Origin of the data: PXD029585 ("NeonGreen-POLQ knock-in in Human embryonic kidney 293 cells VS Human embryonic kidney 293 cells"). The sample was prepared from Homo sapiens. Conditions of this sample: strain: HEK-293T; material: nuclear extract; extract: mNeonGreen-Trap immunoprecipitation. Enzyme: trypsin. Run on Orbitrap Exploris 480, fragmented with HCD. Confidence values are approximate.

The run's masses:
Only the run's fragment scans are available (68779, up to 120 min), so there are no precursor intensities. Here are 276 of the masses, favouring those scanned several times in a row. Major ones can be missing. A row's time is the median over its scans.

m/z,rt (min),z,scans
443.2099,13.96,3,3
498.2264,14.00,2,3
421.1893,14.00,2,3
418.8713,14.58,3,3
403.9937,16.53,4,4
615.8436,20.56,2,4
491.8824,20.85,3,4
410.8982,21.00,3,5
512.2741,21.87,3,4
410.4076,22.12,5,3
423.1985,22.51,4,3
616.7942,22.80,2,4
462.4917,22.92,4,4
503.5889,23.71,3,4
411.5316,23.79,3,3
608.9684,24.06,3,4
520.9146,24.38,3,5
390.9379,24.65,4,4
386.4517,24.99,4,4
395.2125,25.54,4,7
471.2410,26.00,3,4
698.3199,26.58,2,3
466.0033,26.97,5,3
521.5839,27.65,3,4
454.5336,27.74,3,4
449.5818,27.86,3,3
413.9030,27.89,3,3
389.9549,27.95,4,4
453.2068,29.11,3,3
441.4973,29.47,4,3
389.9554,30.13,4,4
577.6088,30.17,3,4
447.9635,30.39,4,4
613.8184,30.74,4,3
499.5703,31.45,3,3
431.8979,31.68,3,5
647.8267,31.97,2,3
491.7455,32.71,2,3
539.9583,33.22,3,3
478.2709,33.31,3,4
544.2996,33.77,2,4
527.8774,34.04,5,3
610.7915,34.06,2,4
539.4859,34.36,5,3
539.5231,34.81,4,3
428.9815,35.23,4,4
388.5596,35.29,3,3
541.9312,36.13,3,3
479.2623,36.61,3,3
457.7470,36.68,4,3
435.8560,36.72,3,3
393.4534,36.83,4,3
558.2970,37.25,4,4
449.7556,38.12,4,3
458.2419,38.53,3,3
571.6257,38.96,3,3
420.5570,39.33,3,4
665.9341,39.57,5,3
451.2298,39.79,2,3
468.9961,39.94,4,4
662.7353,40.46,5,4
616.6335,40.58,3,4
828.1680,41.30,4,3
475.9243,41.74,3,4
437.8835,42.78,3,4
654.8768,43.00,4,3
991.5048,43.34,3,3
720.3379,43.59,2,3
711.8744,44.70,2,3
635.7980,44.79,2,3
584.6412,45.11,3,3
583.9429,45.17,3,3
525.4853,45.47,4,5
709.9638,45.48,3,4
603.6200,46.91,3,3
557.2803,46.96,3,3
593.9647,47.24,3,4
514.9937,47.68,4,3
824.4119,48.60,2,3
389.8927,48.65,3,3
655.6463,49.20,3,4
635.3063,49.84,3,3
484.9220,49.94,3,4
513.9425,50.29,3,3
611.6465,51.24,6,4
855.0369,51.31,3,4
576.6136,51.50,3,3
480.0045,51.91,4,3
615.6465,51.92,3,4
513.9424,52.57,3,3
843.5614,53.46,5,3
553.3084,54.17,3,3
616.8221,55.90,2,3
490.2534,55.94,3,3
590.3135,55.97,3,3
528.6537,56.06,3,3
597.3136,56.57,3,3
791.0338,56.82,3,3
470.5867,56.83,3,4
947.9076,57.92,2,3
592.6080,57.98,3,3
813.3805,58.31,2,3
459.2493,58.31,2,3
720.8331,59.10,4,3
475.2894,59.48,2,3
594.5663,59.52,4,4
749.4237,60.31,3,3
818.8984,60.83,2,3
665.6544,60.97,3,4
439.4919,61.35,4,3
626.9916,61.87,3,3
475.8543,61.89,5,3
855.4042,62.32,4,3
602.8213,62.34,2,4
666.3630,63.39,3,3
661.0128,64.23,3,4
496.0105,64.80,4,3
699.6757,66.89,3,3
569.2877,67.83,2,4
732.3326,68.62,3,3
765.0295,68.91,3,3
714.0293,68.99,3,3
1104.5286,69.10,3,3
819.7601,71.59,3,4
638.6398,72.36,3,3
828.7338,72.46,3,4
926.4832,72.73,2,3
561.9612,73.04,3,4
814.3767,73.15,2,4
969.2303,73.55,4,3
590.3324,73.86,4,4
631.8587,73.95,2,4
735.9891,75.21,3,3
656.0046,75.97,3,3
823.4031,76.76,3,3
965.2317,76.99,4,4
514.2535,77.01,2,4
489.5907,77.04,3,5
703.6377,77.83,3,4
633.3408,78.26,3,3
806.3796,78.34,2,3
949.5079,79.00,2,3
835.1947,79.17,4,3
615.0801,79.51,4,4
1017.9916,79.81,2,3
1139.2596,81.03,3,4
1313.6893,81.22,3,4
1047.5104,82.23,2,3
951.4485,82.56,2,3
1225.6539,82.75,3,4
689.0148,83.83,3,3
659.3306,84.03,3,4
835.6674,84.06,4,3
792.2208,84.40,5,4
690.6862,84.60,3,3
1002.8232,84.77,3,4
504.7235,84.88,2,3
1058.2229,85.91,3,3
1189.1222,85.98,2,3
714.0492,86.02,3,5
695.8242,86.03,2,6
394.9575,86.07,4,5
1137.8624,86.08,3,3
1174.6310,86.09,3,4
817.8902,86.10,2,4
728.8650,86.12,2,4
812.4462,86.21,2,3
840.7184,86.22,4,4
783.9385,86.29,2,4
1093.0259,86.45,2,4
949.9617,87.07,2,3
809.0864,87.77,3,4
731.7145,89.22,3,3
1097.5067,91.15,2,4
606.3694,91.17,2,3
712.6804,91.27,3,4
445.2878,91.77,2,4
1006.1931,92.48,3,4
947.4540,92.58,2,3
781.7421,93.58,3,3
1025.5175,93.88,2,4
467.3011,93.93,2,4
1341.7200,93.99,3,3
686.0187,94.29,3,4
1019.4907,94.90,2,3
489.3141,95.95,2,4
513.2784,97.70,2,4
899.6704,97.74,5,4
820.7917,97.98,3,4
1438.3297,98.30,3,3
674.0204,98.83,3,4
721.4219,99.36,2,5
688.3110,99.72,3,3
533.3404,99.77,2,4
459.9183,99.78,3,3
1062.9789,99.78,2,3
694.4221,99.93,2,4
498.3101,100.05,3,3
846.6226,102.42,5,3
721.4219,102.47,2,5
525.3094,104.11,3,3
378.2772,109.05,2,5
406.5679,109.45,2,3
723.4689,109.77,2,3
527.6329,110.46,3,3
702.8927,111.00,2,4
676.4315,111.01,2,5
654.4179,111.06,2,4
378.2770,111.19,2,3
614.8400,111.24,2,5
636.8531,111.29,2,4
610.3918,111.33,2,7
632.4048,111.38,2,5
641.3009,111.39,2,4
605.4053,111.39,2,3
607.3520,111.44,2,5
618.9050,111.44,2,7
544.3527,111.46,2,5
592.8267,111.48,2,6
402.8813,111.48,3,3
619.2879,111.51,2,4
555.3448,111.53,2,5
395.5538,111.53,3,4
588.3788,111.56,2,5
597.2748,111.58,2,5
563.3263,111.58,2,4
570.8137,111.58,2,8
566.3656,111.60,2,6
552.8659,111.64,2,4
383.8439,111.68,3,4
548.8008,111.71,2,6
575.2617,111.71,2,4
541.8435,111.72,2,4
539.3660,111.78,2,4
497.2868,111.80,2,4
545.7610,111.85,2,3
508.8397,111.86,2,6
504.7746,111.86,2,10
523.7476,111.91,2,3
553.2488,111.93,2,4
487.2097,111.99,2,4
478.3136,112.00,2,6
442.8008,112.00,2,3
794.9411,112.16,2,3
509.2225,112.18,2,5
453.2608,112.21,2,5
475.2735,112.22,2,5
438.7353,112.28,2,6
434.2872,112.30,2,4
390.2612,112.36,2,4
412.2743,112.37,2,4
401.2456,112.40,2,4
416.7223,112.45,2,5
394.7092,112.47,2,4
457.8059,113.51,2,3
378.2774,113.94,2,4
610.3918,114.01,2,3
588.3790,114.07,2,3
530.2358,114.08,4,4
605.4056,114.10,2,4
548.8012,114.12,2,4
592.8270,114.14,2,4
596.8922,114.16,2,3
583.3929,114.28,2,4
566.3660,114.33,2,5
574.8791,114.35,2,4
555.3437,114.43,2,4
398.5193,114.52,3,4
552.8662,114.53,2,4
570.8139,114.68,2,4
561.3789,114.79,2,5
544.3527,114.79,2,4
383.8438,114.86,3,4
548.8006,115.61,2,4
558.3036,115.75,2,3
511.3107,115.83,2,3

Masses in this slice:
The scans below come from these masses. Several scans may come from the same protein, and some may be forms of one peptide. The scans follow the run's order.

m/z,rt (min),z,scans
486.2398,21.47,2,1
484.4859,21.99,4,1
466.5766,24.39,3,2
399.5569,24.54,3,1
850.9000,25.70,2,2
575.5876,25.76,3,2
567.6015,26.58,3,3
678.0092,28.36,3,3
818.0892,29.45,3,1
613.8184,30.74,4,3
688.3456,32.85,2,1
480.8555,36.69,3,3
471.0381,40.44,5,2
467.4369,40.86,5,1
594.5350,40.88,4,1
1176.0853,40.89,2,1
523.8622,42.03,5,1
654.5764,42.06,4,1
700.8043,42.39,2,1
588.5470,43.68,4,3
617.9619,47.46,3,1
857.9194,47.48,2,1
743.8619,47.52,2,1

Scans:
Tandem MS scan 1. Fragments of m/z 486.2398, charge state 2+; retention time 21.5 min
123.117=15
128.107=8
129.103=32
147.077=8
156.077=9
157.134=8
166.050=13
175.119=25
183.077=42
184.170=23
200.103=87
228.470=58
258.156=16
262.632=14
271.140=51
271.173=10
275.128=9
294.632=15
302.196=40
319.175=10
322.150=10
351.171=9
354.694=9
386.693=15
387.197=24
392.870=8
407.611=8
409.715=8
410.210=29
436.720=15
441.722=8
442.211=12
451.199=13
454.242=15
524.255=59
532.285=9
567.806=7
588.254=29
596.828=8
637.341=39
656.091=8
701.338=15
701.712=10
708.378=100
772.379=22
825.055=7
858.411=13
Peak labels: 175.12 y1 +R | 322.15 y2 +M(ox) | 451.20 y3 +E | 588.25 y4 +H | 294.63 y4^2 | 701.34 y5 +L | 351.17 y5^2 | 772.38 y6 +A | 386.69 y6^2 | 200.10 b2 +AQ | 271.14 b3 +A | 258.16 y2-CH4SO | 387.20 y3-CH4SO | 524.26 y4-CH4SO | 262.63 y4-CH4SO^2 | 637.34 y5-CH4SO | 319.18 y5-CH4SO^2 | 708.38 y6-CH4SO | 354.69 y6-CH4SO^2 | 441.72 y7-H2O^2 | 442.21 y7-NH3^2 | 183.08 b2-NH3 | 454.24 parent-CH4SO^2
Proposed peptide: AQALHEM(ox)R
Chance of being right: 99%
Alternatives: none in contention
Protein: Lamin-B1 (LMNB1, P20700)

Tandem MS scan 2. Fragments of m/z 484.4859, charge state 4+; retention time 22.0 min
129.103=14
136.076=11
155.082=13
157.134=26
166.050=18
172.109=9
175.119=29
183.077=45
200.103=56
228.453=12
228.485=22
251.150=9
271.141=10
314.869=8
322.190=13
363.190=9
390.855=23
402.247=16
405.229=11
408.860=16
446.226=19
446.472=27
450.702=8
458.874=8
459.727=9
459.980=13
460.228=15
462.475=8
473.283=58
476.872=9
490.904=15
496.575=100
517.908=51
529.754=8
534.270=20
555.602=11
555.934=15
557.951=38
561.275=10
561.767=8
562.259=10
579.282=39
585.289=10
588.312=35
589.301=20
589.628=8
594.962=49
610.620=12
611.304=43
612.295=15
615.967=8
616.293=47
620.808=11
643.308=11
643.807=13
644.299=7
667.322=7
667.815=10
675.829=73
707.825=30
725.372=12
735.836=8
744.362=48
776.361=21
Compared with scan 1, this peptide measures about 963.45 Da heavier. The peaks in common include scan 1's b2, b3 and y1. Shifted by that mass, divided by the ion's charge: that scan's y4^2 to 776.36 (y12^2 here).
Peak labels: 175.12 y1 +R | 402.25 y3 +QV | 473.28 y4 +A | 588.31 y5 +D | 725.37 y6 +H | 363.19 y6^2 | 643.31 y10^2 | 707.83 y11^2 +E | 776.36 y12^2 +H | 517.91 y12^3 | 555.60 y13^3 +L | 579.28 y14^3 +A | 200.10 b2 +AQ | 271.14 b3 +A | 561.28 y9-NH3^2 | 675.83 y11-CH4SO^2 | 744.36 y12-CH4SO^2 | 183.08 b2-NH3 | 172.11 a2 | 322.19 int(ALH) | 555.93 y13^3 iso1 | 643.81 y10^2 iso1
Proposed peptide: AQALHEM(ox)REQHDAQVR
Chance of being right: 99%
Alternatives: none in contention
Protein: Lamin-B1 (LMNB1, P20700)

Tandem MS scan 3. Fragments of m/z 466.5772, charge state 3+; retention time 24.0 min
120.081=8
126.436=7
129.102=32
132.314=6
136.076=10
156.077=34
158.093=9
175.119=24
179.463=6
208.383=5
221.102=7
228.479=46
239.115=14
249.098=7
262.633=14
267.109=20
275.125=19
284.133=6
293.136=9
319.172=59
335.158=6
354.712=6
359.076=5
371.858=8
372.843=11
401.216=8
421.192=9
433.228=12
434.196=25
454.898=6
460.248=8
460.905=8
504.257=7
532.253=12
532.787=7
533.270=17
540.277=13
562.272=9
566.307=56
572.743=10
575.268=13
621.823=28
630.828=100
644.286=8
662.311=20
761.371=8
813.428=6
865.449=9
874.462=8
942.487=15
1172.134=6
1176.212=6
Peak labels: 175.12 y1 +R | 319.17 y3 +SG | 434.20 y4 +D | 533.27 y5 +V | 662.31 y6 +E | 761.37 y7 +V | 874.46 y8 +L | 566.31 y10^2 +TR | 630.83 y11^2 +E | 267.11 b2 +HE | 262.63 b4^2 +TR | 865.45 b7 +LVE | 433.23 b7^2 | 540.28 b9^2 +VD | 158.09 y1-NH3 | 621.82 y11-H2O^2 | 249.10 b2-H2O | 239.12 a2 | 460.91 parent-NH3^3
Proposed peptide: HETRLVEVDSGR
Chance of being right: 99%
Alternatives: none in contention
Protein: Lamin-B1 (LMNB1, P20700)

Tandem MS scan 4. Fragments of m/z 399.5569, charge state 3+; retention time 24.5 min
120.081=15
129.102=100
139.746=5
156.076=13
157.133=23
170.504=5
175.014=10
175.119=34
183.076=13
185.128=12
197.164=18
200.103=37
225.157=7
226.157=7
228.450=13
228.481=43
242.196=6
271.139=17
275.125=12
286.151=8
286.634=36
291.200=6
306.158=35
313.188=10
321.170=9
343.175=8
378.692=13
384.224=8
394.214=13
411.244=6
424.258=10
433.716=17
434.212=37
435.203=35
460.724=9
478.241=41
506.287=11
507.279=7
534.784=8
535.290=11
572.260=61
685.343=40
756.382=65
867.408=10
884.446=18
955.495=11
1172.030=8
Peak labels: 175.12 y1 +R | 306.16 y2 +M | 435.20 y3 +E | 572.26 y4 +H | 286.63 y4^2 | 685.34 y5 +L | 343.18 y5^2 | 756.38 y6 +A | 378.69 y6^2 | 884.45 y7 +Q | 478.24 y8^2 +A | 534.78 y9^2 +L | 867.41 y7-NH3 | 433.72 y7-H2O^2 | 434.21 y7-NH3^2 | 225.16 b2-NH3 | 424.26 b4-NH3 | 157.13 int(LA-CO) | 185.13 int(LA) | 200.10 int(AQ) | 271.14 int(AQA) | 313.19 int(LAQ) | 384.22 int(LAQA)
Proposed peptide: KLAQALHEMR
Chance of being right: 99%
Alternatives: none in contention
Protein: Lamin-B1 (LMNB1, P20700)

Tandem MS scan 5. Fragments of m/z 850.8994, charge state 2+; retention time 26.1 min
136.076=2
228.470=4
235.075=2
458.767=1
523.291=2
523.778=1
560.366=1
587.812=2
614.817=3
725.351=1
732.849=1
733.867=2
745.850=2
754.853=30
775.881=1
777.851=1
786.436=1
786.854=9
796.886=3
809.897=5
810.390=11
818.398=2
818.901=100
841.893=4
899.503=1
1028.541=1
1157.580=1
Peak labels: 560.37 y4 | 458.77 y7^2 +INE | 523.29 y8^2 +E | 587.81 y9^2 +E | 733.87 y11^2 +YE | 235.08 b2 +SM(ox) | 777.85 b12^2 | 899.50 y7-NH3 | 1028.54 y8-NH3 | 1157.58 y9-NH3 | 725.35 y11-NH3^2 | 818.90 parent-CH4SO^2 | 841.89 parent-H2O^2 | 136.08 imm(Y)
Proposed peptide: SM(ox)YEEEINETRRK
Chance of being right: 90%
Alternatives: none in contention
Protein: Lamin-B1 (LMNB1, P20700)

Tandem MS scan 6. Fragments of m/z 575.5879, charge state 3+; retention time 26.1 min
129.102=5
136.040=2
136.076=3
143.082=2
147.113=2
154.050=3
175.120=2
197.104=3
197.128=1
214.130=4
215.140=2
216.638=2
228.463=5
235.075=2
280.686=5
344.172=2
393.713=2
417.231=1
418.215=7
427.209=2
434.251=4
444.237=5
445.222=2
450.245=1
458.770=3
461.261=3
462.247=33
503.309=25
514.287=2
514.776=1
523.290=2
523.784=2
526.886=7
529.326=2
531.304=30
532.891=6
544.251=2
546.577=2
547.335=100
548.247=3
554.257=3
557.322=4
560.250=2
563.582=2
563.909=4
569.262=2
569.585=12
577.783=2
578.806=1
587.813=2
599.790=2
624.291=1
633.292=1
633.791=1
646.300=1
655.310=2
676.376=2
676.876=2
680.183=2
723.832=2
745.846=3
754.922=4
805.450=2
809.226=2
Peak labels: 147.11 y1 +K | 280.69 y4^2 +TRR | 458.77 y7^2 +INE | 523.29 y8^2 +E | 587.81 y9^2 +E | 745.85 y11^2 +YE(al) | 546.58 y12^3 +M(ox) | 235.08 b2 +SM(ox) | 680.18 b5 +YE(al)E | 809.23 b6 +E | 129.10 y1-H2O | 393.71 y6-NH3^2 | 514.29 y8-H2O^2 | 514.78 y8-NH3^2 | 578.81 y9-H2O^2 | 655.31 y10-H2O^2 | 554.26 parent-CH4SO^3 | 569.59 parent-H2O^3 | 136.08 imm(Y)
Proposed peptide: SM(ox)YEEEINETRRK with an aluminium ion in place of three protons (+23.958 Da) (unlocalised)
Chance of being right: 40%
Alternatives: none in contention
Protein: Lamin-B1 (LMNB1, P20700), if the peptide is right

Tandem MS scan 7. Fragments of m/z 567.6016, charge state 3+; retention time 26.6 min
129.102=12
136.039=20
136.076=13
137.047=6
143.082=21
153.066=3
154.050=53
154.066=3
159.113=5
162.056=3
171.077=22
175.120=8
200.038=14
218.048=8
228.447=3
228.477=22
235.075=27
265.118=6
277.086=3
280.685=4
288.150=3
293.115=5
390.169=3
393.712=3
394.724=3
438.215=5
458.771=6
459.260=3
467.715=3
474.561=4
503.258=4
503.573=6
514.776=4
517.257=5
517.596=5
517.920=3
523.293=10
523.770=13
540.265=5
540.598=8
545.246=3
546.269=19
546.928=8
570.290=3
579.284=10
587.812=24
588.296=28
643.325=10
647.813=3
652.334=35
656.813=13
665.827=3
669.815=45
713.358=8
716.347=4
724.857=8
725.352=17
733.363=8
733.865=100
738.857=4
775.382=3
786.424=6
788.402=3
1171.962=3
Same neutral mass as scan 5, in a different charge state. Recurring here: scan 5's b2, y7^2, y8^2, y9^2 and y11^2.
Peak labels: 280.69 y4^2 | 458.77 y7^2 +INE | 523.29 y8^2 +E | 587.81 y9^2 +E | 652.33 y10^2 +E | 733.87 y11^2 +Y | 235.08 b2 +SM(ox) | 129.10 y1-H2O | 786.42 y6-NH3 | 393.71 y6-NH3^2 | 514.78 y8-NH3^2 | 643.33 y10-H2O^2 | 724.86 y11-H2O^2 | 725.35 y11-NH3^2 | 171.08 b2-CH4SO | 546.27 parent-CH4SO^3 | 136.08 imm(Y)
Proposed peptide: SM(ox)YEEEINETRRK
Chance of being right: 99%
Alternatives: none in contention
Protein: Lamin-B1 (LMNB1, P20700)

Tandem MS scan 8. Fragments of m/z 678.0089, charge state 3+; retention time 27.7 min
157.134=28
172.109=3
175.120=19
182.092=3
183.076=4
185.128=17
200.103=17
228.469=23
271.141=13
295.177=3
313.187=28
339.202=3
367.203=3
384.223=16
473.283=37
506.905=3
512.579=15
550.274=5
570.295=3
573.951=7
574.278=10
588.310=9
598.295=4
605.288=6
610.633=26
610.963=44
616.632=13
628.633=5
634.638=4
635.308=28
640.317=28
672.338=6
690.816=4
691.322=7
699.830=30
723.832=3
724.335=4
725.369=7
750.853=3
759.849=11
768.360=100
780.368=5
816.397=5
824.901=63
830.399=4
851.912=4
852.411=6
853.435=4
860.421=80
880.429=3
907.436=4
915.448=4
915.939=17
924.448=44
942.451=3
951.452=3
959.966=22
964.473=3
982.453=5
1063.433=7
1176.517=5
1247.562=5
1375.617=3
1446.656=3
Against scan 2, the neutral mass is about 97.09 Da heavier. Shared peaks include that scan's y1, y4, y5 and y6. Moved by the same mass, divided by the ion's charge: that scan's y12^2 to 824.90 (y13^2 here).
Peak labels: 175.12 y1 +R | 473.28 y4 +AQV | 588.31 y5 +D | 725.37 y6 +H | 853.44 y7 +Q | 635.31 y10^2 +MRE | 699.83 y11^2 +E | 768.36 y12^2 +H | 824.90 y13^2 +L | 860.42 y14^2 +A | 573.95 y14^3 | 924.45 y15^2 +Q | 616.63 y15^3 | 959.97 y16^2 +A | 640.32 y16^3 | 185.13 b2 +LA | 313.19 b3 +Q | 384.22 b4 +A | 780.37 b13^2 | 570.30 y5-H2O | 691.32 y11-NH3^2 | 759.85 y12-NH3^2 | 851.91 y14-NH3^2 | 915.45 y15-H2O^2 | 915.94 y15-NH3^2 | 951.45 y16-NH3^2 | 295.18 b3-H2O | 157.13 a2 | 672.34 parent-NH3^3 | 172.11 int(AQ-CO) | 200.10 int(AQ) | 271.14 int(AQA) | 852.41 y14-NH3^2 iso1
Proposed peptide: LAQALHEMREQHDAQVR
Chance of being right: 99%
Alternatives: none in contention
Protein: Lamin-B1 (LMNB1, P20700)

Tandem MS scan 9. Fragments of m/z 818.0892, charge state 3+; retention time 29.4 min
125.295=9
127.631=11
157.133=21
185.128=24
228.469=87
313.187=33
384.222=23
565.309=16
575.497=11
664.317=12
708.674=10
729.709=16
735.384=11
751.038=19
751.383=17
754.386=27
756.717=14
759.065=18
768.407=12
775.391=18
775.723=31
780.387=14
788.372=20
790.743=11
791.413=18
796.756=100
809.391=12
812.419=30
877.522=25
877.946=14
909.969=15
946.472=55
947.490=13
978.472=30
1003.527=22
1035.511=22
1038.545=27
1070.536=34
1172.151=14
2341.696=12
Against scan 8, the neutral mass is about 420.24 Da heavier. Recurring here: that scan's b2, b3 and b4. Shifted by that mass, divided by the ion's charge: that scan's y12^2 to 978.47 (y15^2 here), y14^2 to 1070.54 (y17^2 here), y15^3 to 756.72 (y18^3 here), y16^3 to 780.39 (y19^3 here).
Peak labels: 877.52 y7 | 565.31 y9^2 +HD | 978.47 y15^2 | 1070.54 y17^2 +AL | 756.72 y18^3 +Q | 780.39 y19^3 +A | 185.13 b2 +LA | 313.19 b3 +Q | 384.22 b4 +A | 788.37 b13^2 | 946.47 y15-CH4SO^2 | 1038.55 y17-CH4SO^2 | 157.13 a2 | 796.76 parent-CH4SO^3 | 812.42 parent-NH3^3
Proposed peptide: LAQALHEM(ox)REQHDAQVRLYK
Chance of being right: 90%
Alternatives: none in contention
Protein: Lamin-B1 (LMNB1, P20700)

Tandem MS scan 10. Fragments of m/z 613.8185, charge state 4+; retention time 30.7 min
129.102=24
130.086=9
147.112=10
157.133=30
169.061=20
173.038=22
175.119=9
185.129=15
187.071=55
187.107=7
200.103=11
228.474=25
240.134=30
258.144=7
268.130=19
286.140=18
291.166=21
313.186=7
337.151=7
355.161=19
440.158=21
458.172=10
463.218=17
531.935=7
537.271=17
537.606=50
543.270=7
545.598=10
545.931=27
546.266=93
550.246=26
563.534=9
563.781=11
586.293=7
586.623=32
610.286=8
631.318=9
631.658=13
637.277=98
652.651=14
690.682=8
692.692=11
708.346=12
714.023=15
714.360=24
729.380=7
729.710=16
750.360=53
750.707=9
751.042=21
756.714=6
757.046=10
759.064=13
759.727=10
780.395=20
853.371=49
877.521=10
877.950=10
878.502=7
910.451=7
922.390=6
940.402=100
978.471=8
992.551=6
The same neutral mass as scan 9, at another charge. Shared peaks include that scan's b2, b3, y7, y15^2, y18^3 and y19^3.
Peak labels: 147.11 y1 +K | 877.52 y7 | 992.55 y8 +D | 978.47 y15^2 | 652.65 y15^3 | 714.02 y17^3 +AL | 756.71 y18^3 +Q | 780.40 y19^3 +A | 185.13 b2 +LA | 313.19 b3 +Q | 910.45 b8 | 129.10 y1-H2O | 130.09 y1-NH3 | 157.13 a2 | 714.36 y17^3 iso1 | 757.05 y18^3 iso1
Proposed peptide: LAQALHEM(ox)REQHDAQVRLYK
Chance of being right: 90%
Alternatives: none in contention
Protein: Lamin-B1 (LMNB1, P20700)

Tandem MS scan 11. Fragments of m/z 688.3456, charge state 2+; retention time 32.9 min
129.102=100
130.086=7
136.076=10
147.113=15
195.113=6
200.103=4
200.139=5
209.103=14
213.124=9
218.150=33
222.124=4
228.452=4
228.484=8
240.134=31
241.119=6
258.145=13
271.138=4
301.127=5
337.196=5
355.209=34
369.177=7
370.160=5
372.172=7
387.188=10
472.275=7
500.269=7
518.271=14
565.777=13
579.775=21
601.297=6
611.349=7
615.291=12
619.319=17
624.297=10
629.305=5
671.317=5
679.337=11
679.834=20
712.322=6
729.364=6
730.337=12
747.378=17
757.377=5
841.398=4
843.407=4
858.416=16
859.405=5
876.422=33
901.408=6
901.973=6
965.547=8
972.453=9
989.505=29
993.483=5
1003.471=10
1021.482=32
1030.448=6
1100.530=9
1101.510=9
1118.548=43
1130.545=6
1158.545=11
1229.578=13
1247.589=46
Peak labels: 147.11 y1 +K | 218.15 y2 +A | 355.21 y3 +H | 518.27 y4 +Y | 619.32 y5 +T | 747.38 y6 +Q | 876.42 y7 +E | 989.51 y8 +L | 1118.55 y9 +E | 1247.59 y10 +E | 624.30 y10^2 | 258.15 b2 +KE | 387.19 b3 +E | 500.27 b4 +L | 629.31 b5 +E | 757.38 b6 +Q | 858.42 b7 +T | 1021.48 b8 +Y | 1158.55 b9 +H | 579.78 b9^2 | 1229.58 b10 +A | 615.29 b10^2 | 129.10 y1-H2O | 130.09 y1-NH3 | 200.14 y2-H2O | 337.20 y3-H2O | 729.36 y6-H2O | 859.41 y7-NH3 | 1100.53 y9-H2O | 1101.51 y9-NH3 | 240.13 b2-H2O | 241.12 b2-NH3 | 369.18 b3-H2O | 370.16 b3-NH3 | 841.40 b7-NH3 | 1003.47 b8-H2O | 472.28 a4 | 993.48 a8 | 1130.55 a9 | 679.34 parent-H2O^2 | 679.83 parent-NH3^2 | 209.10 int(HA) | 301.13 int(YH) | 136.08 imm(Y)
Proposed peptide: KEELEQTYHAK
Chance of being right: 99%
Alternatives: none in contention
Protein: Lamin-B1 (LMNB1, P20700)

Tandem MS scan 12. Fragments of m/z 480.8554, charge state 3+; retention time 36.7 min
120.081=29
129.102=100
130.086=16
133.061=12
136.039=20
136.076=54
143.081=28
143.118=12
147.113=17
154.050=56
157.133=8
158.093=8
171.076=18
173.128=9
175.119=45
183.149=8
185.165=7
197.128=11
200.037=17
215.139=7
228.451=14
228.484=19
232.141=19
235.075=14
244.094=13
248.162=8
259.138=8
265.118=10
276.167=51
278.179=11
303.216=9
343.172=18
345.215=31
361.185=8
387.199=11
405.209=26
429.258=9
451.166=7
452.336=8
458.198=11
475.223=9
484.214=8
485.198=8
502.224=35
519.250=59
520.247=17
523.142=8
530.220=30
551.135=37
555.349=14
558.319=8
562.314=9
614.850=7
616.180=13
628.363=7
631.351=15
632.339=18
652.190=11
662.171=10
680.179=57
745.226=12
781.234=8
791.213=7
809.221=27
Peak labels: 175.12 y1 +R | 276.17 y2 +T | 405.21 y3 +E | 519.25 y4 +N | 632.34 y5 +I | 235.08 b2 +SM(ox) | 551.14 b4 +YE(al) | 680.18 b5 +E | 809.22 b6 +E | 158.09 y1-NH3 | 259.14 y2-NH3 | 387.20 y3-H2O | 502.22 y4-NH3 | 171.08 b2-CH4SO | 616.18 b5-CH4SO | 662.17 b5-H2O | 745.23 b6-CH4SO | 791.21 b6-H2O | 523.14 a4 | 652.19 a5 | 136.08 imm(Y)
Proposed peptide: SM(ox)YEEEINETR and an aluminium ion in place of three protons (+23.958 Da), position not fixed by the fragments
Chance of being right: 90%
Alternatives: none in contention
Protein: Lamin-B1 (LMNB1, P20700)

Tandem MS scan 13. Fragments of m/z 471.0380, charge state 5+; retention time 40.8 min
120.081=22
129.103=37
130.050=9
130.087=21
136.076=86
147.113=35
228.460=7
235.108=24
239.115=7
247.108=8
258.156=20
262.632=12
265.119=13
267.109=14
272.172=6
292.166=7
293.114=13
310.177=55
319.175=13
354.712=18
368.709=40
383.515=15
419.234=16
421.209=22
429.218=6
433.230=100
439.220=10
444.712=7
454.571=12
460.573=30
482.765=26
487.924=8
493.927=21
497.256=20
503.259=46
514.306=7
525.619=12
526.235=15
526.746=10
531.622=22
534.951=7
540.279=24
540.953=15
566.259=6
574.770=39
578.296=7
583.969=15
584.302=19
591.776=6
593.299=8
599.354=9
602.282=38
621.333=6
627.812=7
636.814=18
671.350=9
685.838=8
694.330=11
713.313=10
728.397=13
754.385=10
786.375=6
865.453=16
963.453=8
Against scan 3, the neutral mass is about 953.44 Da heavier. The peaks in common include scan 3's b2, b4^2, b7, b7^2 and b9^2.
Peak labels: 147.11 y1 +K | 310.18 y2 +Y | 439.22 y3 +E | 602.28 y4 +Y | 593.30 y9^2 | 636.81 y10^2 +S | 694.33 y11^2 +D | 267.11 b2 +HE | 262.63 b4^2 +TR | 319.18 b5^2 +L | 368.71 b6^2 +V | 865.45 b7 +E | 433.23 b7^2 | 482.77 b8^2 +V | 540.28 b9^2 +D | 460.57 b12^3 +SGR | 754.39 b13^2 +Q | 503.26 b13^3 | 540.95 b14^3 +I | 583.97 b15^3 +E | 129.10 y1-H2O | 130.09 y1-NH3 | 292.17 y2-H2O | 421.21 y3-H2O | 713.31 y5-H2O | 627.81 y10-H2O^2 | 239.12 a2 | 258.16 int(TR) | 265.12 int(EY-CO) | 293.11 int(EY) | 429.22 int(SGRQ) | 136.08 imm(Y) | 584.30 b15^3 iso1
Proposed peptide: HETRLVEVDSGRQIEYEYK
Chance of being right: 99%
Alternatives: none in contention
Protein: Lamin-B1 (LMNB1, P20700)

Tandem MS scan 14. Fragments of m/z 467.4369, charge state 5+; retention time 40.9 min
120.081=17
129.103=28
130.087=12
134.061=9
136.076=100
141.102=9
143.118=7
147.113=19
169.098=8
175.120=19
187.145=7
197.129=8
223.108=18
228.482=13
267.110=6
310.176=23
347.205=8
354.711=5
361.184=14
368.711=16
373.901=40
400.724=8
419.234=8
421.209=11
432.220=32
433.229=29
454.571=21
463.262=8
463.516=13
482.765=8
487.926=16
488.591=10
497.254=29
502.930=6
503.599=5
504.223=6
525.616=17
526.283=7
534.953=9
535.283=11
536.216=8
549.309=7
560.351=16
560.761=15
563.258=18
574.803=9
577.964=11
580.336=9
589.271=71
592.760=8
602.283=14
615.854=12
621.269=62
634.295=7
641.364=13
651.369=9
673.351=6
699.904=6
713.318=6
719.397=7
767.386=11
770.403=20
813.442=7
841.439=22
Peak labels: no assignments
Proposed peptide: no confident match

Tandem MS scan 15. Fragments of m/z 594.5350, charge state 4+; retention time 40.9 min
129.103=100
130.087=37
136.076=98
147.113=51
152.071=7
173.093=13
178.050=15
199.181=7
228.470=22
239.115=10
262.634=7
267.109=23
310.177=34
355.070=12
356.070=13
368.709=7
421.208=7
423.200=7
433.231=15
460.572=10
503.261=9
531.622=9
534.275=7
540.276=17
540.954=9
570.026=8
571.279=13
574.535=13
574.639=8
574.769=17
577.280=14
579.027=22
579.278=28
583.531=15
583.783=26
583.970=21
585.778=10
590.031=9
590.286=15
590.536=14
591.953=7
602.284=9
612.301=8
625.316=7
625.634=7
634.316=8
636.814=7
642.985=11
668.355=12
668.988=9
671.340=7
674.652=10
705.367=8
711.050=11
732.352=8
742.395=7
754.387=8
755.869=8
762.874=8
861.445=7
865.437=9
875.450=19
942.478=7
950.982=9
Against scan 13, the neutral mass is about 23.96 Da heavier. Recurring here: scan 13's b9^2, b12^3, b13^2, b13^3, b14^3, b15^3, y1 and y2.
Peak labels: 147.11 y1 +K | 310.18 y2 +Y | 267.11 b2 +HE | 262.63 b4^2 +TR | 368.71 b6^2 +LV | 433.23 b7^2 +E | 540.28 b9^2 +VD | 612.30 b11^2 +SG | 460.57 b12^3 +R | 754.39 b13^2 +Q | 503.26 b13^3 | 540.95 b14^3 +I | 875.45 b15^2 +E | 583.97 b15^3 | 129.10 y1-H2O | 130.09 y1-NH3 | 239.12 a2 | 590.03 parent-H2O^4 | 590.29 parent-NH3^4 | 136.08 imm(Y) | 590.54 parent-NH3^4 iso1
Proposed peptide: HETRLVEVDSGRQIEYEYK + an aluminium ion in place of three protons (+23.958 Da) (site open)
Chance of being right: 90%
Alternatives: none in contention
Protein: Lamin-B1 (LMNB1, P20700)

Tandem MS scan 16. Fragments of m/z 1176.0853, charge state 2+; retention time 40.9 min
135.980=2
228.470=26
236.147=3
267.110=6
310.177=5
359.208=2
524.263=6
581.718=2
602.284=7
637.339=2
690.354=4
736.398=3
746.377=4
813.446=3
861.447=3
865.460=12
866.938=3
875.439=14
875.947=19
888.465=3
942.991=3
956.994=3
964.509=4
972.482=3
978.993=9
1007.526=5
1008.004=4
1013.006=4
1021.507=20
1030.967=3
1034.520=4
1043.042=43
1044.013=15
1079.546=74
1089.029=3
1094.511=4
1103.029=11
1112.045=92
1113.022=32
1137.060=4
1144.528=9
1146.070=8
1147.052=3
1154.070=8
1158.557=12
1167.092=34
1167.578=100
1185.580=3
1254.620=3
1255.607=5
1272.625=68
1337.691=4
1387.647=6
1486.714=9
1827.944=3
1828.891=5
Same neutral mass as scan 13, in a different charge state and at about the same time. Recurring here: scan 13's b2, b7, y2 and y4.
Peak labels: 310.18 y2 +YK | 602.28 y4 +YE | 972.48 y7 +QIE | 1185.58 y9 +GR | 1272.63 y10 +S | 1387.65 y11 +D | 1486.71 y12 +V | 1827.94 y15 +LVE | 1043.04 y17^2 +TR | 267.11 b2 +HE | 524.26 b4 +TR | 637.34 b5 +L | 736.40 b6 +V | 865.46 b7 +E | 964.51 b8 +V | 1079.55 b9 +D | 690.35 b12^2 +SGR | 875.44 b15^2 +QIE | 956.99 b16^2 +Y | 1021.51 b17^2 +E | 1103.03 b18^2 +Y | 1254.62 y10-H2O | 1255.61 y10-NH3 | 1034.52 y17-NH3^2 | 866.94 b15-NH3^2 | 1013.01 b17-NH3^2 | 1094.51 b18-NH3^2 | 1167.09 parent-H2O^2 | 1167.58 parent-NH3^2 | 875.95 b15^2 iso1
Proposed peptide: HETRLVEVDSGRQIEYEYK
Chance of being right: 99%
Alternatives: none in contention
Protein: Lamin-B1 (LMNB1, P20700)

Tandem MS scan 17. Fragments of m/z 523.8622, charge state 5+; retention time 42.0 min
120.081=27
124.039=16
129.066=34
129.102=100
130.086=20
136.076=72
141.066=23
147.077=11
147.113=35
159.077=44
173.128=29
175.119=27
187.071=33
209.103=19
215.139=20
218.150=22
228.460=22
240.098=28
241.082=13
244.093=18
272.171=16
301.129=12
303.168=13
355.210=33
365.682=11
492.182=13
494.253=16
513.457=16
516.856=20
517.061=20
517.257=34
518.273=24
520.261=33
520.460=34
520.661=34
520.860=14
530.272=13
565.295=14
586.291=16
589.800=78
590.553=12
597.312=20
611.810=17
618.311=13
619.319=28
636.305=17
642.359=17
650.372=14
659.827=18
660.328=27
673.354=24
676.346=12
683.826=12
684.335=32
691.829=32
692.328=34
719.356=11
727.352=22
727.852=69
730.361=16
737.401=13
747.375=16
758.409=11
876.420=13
Compared with scan 11, this peptide measures about 1239.60 Da heavier. Shared peaks include that scan's y1, y2, y3, y4, y5, y6 and y7.
Peak labels: 147.11 y1 +K | 218.15 y2 +A | 355.21 y3 +H | 518.27 y4 +Y | 619.32 y5 +T | 747.38 y6 +Q | 876.42 y7 +E | 129.10 y1-H2O | 130.09 y1-NH3 | 365.68 y6-NH3^2 | 240.10 b2-H2O | 241.08 b2-NH3 | 492.18 b4-H2O | 530.27 b9-H2O^2 | 676.35 b11-NH3^2 | 520.26 parent-H2O^5 | 520.46 parent-NH3^5 | 136.08 imm(Y) | 520.66 parent-NH3^5 iso1 | 520.86 parent-NH3^5 iso2
Proposed peptide: EQHDAQVRLYKEELEQTYHAK
Chance of being right: 90%
Alternatives: none in contention
Protein: Lamin-B1 (LMNB1, P20700)

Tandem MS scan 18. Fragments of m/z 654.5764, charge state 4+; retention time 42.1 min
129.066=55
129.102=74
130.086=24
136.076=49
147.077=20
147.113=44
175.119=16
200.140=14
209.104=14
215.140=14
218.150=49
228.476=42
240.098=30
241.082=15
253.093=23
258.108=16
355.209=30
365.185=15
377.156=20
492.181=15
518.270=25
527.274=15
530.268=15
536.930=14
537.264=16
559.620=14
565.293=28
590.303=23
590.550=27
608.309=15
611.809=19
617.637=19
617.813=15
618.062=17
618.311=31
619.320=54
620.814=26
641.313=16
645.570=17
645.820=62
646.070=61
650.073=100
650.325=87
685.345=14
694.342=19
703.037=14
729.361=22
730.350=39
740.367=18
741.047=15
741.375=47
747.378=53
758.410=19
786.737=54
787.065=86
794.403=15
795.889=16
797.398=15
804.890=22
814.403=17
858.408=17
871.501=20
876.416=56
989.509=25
Same neutral mass as scan 17, in a different charge state and at about the same time. Recurring here: scan 17's y1, y2, y3, y4, y5, y6 and y7.
Peak labels: 147.11 y1 +K | 218.15 y2 +A | 355.21 y3 +H | 518.27 y4 +Y | 619.32 y5 +T | 747.38 y6 +Q | 876.42 y7 +E | 989.51 y8 +L | 741.05 y18^3 | 786.74 y19^3 +H | 590.30 y19^4 | 258.11 b2 +EQ | 620.81 b10^2 | 129.10 y1-H2O | 130.09 y1-NH3 | 200.14 y2-H2O | 729.36 y6-H2O | 730.35 y6-NH3 | 365.19 y6-H2O^2 | 858.41 y7-H2O | 240.10 b2-H2O | 241.08 b2-NH3 | 377.16 b3-H2O | 492.18 b4-H2O | 530.27 b9-H2O^2 | 611.81 b10-H2O^2 | 740.37 b12-H2O^2 | 804.89 b13-H2O^2 | 650.07 parent-H2O^4 | 650.33 parent-NH3^4 | 209.10 int(HA) | 253.09 int(HD) | 136.08 imm(Y) | 590.55 y19^4 iso1 | 787.07 y19^3 iso1
Proposed peptide: EQHDAQVRLYKEELEQTYHAK
Chance of being right: 99%
Alternatives: none in contention
Protein: Lamin-B1 (LMNB1, P20700)

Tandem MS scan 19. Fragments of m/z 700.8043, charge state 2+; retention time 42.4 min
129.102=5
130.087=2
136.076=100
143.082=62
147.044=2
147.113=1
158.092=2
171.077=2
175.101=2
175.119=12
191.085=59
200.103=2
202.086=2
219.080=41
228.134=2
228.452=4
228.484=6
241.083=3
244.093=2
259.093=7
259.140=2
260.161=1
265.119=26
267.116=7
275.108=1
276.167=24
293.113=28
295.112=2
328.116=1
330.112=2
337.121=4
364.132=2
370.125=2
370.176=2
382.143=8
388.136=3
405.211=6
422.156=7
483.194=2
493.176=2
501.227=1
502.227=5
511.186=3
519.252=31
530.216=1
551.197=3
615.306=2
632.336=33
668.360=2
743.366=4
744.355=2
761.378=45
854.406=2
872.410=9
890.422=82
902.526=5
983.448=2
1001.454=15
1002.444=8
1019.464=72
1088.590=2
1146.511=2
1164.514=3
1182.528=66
Against scan 12, the neutral mass is about 39.95 Da lighter. Shared peaks include that scan's y1, y2, y3, y4 and y5. Shifted by that mass: scan 12's b4 to 511.19.
Peak labels: 175.12 y1 +R | 276.17 y2 +T | 405.21 y3 +E | 519.25 y4 +N | 632.34 y5 +I | 761.38 y6 +E | 890.42 y7 +E | 1019.46 y8 +E | 1182.53 y9 +Y | 219.08 b2 +SM | 382.14 b3 +Y | 511.19 b4 +E | 158.09 y1-NH3 | 259.14 y2-NH3 | 502.23 y4-NH3 | 615.31 y5-NH3 | 743.37 y6-H2O | 744.36 y6-NH3 | 872.41 y7-H2O | 1001.45 y8-H2O | 1002.44 y8-NH3 | 501.23 y8-H2O^2 | 1164.51 y9-H2O | 364.13 b3-H2O | 493.18 b4-H2O | 191.09 a2 | 483.19 a4 | 228.13 int(IN) | 241.08 int(EE-H2O) | 244.09 int(NE) | 259.09 int(EE) | 265.12 int(YE-CO) | 267.12 int(MY-CO) | 293.11 int(YE) | 295.11 int(MY) | 370.13 int(EEE-H2O) | 388.14 int(EEE) | 422.16 int(YEE) | 551.20 int(YEEE) | 136.08 imm(Y)
Proposed peptide: SMYEEEINETR
Chance of being right: 99%
Alternatives: none in contention
Protein: Lamin-B1 (LMNB1, P20700)

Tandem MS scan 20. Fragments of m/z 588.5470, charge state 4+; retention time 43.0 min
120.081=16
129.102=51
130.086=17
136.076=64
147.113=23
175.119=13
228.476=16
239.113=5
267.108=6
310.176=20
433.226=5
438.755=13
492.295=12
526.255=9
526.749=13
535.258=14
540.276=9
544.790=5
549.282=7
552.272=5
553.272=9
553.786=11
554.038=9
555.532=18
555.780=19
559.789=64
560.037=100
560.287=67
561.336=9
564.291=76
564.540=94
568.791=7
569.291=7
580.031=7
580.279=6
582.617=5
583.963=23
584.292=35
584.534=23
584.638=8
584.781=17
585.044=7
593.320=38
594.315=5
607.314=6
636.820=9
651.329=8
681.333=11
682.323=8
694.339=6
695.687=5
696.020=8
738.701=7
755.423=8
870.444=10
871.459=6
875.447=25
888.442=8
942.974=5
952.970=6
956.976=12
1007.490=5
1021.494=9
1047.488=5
The same neutral mass as scan 16, in a different charge state, but 2 min later. Shared peaks include that scan's b2, b15^2, b16^2, b17^2 and y2.
Peak labels: 147.11 y1 +K | 310.18 y2 +Y | 636.82 y10^2 | 694.34 y11^2 +D | 695.69 y17^3 | 738.70 y18^3 +E | 267.11 b2 +HE | 433.23 b7^2 | 540.28 b9^2 +VD | 875.45 b15^2 | 583.96 b15^3 | 956.98 b16^2 +Y | 1021.49 b17^2 +E | 681.33 b17^3 | 129.10 y1-H2O | 130.09 y1-NH3 | 555.78 y8-H2O^2 | 584.78 y9-NH3^2 | 239.11 a2 | 584.29 parent-NH3^4 | 136.08 imm(Y) | 696.02 y17^3 iso1
Proposed peptide: HETRLVEVDSGRQIEYEYK
Chance of being right: 99%
Alternatives: none in contention
Protein: Lamin-B1 (LMNB1, P20700)

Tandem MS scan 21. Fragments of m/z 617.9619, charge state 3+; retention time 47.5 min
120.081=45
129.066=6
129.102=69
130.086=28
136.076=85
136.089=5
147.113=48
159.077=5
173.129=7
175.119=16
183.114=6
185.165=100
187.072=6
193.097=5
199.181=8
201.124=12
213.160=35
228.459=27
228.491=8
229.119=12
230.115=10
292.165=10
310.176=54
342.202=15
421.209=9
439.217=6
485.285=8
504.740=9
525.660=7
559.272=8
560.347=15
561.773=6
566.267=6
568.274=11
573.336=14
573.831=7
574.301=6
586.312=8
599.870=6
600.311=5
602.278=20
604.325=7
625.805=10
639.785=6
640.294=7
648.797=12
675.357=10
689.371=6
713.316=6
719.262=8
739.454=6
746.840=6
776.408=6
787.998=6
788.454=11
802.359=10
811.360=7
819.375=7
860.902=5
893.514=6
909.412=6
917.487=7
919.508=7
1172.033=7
Compared with scan 13, the neutral mass is about 499.29 Da lighter. Recurring here: that scan's y1, y2, y3 and y4. Shifted by that mass, divided by the ion's charge: that scan's b13^2 to 504.74 (b9^2 here).
Peak labels: 147.11 y1 +K | 310.18 y2 +Y | 439.22 y3 +E | 602.28 y4 +Y | 213.16 b2 +LV | 342.20 b3 +E | 504.74 b9^2 | 625.81 b11^2 +IE | 129.10 y1-H2O | 130.09 y1-NH3 | 292.17 y2-H2O | 421.21 y3-H2O | 713.32 y5-H2O | 746.84 y12-H2O^2 | 811.36 y13-H2O^2 | 860.90 y14-H2O^2 | 185.17 a2 | 201.12 int(VE-CO) | 229.12 int(VE) | 136.08 imm(Y)
Proposed peptide: LVEVDSGRQIEYEYK plus an aluminium ion in place of three protons (+23.958 Da), site not determined
Chance of being right: 90%
Alternatives: none in contention
Protein: Lamin-B1 (LMNB1, P20700)

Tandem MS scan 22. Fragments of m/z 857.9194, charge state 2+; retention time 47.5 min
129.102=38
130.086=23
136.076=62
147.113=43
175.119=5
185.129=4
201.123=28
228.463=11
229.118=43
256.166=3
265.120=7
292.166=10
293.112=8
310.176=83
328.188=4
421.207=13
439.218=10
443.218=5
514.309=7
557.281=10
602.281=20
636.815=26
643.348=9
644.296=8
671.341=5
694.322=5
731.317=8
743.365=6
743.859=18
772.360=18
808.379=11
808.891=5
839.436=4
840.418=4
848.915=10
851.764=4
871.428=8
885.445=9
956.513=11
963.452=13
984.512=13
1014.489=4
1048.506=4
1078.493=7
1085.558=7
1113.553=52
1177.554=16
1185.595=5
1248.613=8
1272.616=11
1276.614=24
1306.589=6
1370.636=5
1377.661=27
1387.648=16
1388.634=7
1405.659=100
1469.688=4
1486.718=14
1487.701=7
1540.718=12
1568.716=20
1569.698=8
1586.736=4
Relative to scan 13, the neutral mass is about 636.33 Da lighter. The peaks in common include that scan's y1, y2, y3, y4, y10^2 and y11^2. Shifted by that mass: scan 13's b7 to 229.12 (b2 here).
Peak labels: 147.11 y1 +K | 310.18 y2 +Y | 439.22 y3 +E | 602.28 y4 +Y | 731.32 y5 +E | 1185.60 y9 | 1272.62 y10 +S | 636.82 y10^2 | 1387.65 y11 +D | 694.32 y11^2 | 1486.72 y12 +V | 743.86 y12^2 | 808.38 y13^2 +E | 229.12 b2 +VE | 328.19 b3 +V | 443.22 b4 +D | 743.37 b7 +SGR | 871.43 b8 +Q | 984.51 b9 +I | 1113.55 b10 +E | 557.28 b10^2 | 1276.61 b11 +Y | 1405.66 b12 +E | 1568.72 b13 +Y | 129.10 y1-H2O | 130.09 y1-NH3 | 292.17 y2-H2O | 421.21 y3-H2O | 1370.64 y11-NH3 | 1469.69 y12-NH3 | 1388.63 b12-NH3 | 201.12 a2 | 956.51 a9 | 1085.56 a10 | 1248.61 a11 | 1377.66 a12 | 1540.72 a13 | 848.92 parent-H2O^2 | 265.12 int(EY-CO) | 293.11 int(EY) | 136.08 imm(Y)
Proposed peptide: VEVDSGRQIEYEYK
Chance of being right: 99%
Alternatives: none in contention
Protein: Lamin-B1 (LMNB1, P20700)

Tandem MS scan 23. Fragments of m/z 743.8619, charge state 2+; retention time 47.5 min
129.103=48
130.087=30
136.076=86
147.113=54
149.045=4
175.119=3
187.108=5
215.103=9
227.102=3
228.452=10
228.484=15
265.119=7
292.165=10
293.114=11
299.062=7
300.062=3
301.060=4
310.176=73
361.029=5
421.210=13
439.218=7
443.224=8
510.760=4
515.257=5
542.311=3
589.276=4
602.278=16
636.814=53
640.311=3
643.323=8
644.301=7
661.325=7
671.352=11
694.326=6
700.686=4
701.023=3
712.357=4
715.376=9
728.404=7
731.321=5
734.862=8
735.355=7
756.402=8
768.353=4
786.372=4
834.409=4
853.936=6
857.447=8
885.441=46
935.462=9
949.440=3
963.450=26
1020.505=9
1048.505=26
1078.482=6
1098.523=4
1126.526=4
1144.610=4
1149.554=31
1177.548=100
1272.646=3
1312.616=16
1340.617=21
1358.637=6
Compared with scan 22, the neutral mass is about 228.12 Da lighter. The peaks in common include that scan's y1, y2, y3, y4, y5, y10^2 and y11^2. Shifted by that mass: that scan's b4 to 215.10 (b2 here), b7 to 515.26 (b5 here), b8 to 643.32 (b6 here), b9 to 756.40 (b7 here), b10 to 885.44 (b8 here).
Peak labels: 147.11 y1 +K | 310.18 y2 +Y | 439.22 y3 +E | 602.28 y4 +Y | 731.32 y5 +E | 636.81 y10^2 | 694.33 y11^2 +D | 215.10 b2 +VD | 515.26 b5 +SGR | 643.32 b6 +Q | 756.40 b7 +I | 885.44 b8 +E | 443.22 b8^2 | 1048.51 b9 +Y | 1177.55 b10 +E | 589.28 b10^2 | 1340.62 b11 +Y | 129.10 y1-H2O | 130.09 y1-NH3 | 292.17 y2-H2O | 421.21 y3-H2O | 187.11 a2 | 728.40 a7 | 857.45 a8 | 1020.51 a9 | 1149.55 a10 | 1312.62 a11 | 734.86 parent-H2O^2 | 735.36 parent-NH3^2 | 265.12 int(EY-CO) | 293.11 int(EY) | 136.08 imm(Y)
Proposed peptide: VDSGRQIEYEYK
Chance of being right: 99%
Alternatives: none in contention
Protein: Lamin-B1 (LMNB1, P20700)

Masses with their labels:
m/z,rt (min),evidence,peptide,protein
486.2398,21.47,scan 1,AQALHEM(ox)R,LMNB1
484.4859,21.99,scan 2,AQALHEM(ox)REQHDAQVR,LMNB1
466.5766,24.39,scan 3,HETRLVEVDSGR,LMNB1
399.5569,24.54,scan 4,KLAQALHEMR,LMNB1
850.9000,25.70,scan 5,SM(ox)YEEEINETRRK,LMNB1
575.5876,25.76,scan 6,"SM(ox)YEEEINETRRK and an aluminium ion in place of three protons (+23.958 Da), position not fixed by the fragments (only a guess)","LMNB1, if the peptide is right"
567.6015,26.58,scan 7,SM(ox)YEEEINETRRK,LMNB1
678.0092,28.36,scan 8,LAQALHEMREQHDAQVR,LMNB1
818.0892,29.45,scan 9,LAQALHEM(ox)REQHDAQVRLYK,LMNB1
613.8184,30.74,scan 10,LAQALHEM(ox)REQHDAQVRLYK,LMNB1
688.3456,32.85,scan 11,KEELEQTYHAK,LMNB1
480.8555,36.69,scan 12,"SM(ox)YEEEINETR plus an aluminium ion in place of three protons (+23.958 Da), site not determined",LMNB1
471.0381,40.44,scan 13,HETRLVEVDSGRQIEYEYK,LMNB1
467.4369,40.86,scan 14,unassigned,-
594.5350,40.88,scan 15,HETRLVEVDSGRQIEYEYK + an aluminium ion in place of three protons (+23.958 Da) (site open),LMNB1
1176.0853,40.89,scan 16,HETRLVEVDSGRQIEYEYK,LMNB1
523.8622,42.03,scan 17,EQHDAQVRLYKEELEQTYHAK,LMNB1
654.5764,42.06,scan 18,EQHDAQVRLYKEELEQTYHAK,LMNB1
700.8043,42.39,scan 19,SMYEEEINETR,LMNB1
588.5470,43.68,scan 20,HETRLVEVDSGRQIEYEYK,LMNB1
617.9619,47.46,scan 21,LVEVDSGRQIEYEYK + an aluminium ion in place of three protons (+23.958 Da) (site open),LMNB1
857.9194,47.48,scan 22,VEVDSGRQIEYEYK,LMNB1
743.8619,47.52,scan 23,VDSGRQIEYEYK,LMNB1

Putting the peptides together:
- Scans 1, 2, 3, 4, 5, 7, 8, 9, 10, 11, 12, 13, 15, 16, 17, 18, 19, 20, 21, 22 and 23: 14 peptides of Lamin-B1 (LMNB1, P20700). These scans cover residues 210-271 of its 586 residues. Scan 6 may belong here too.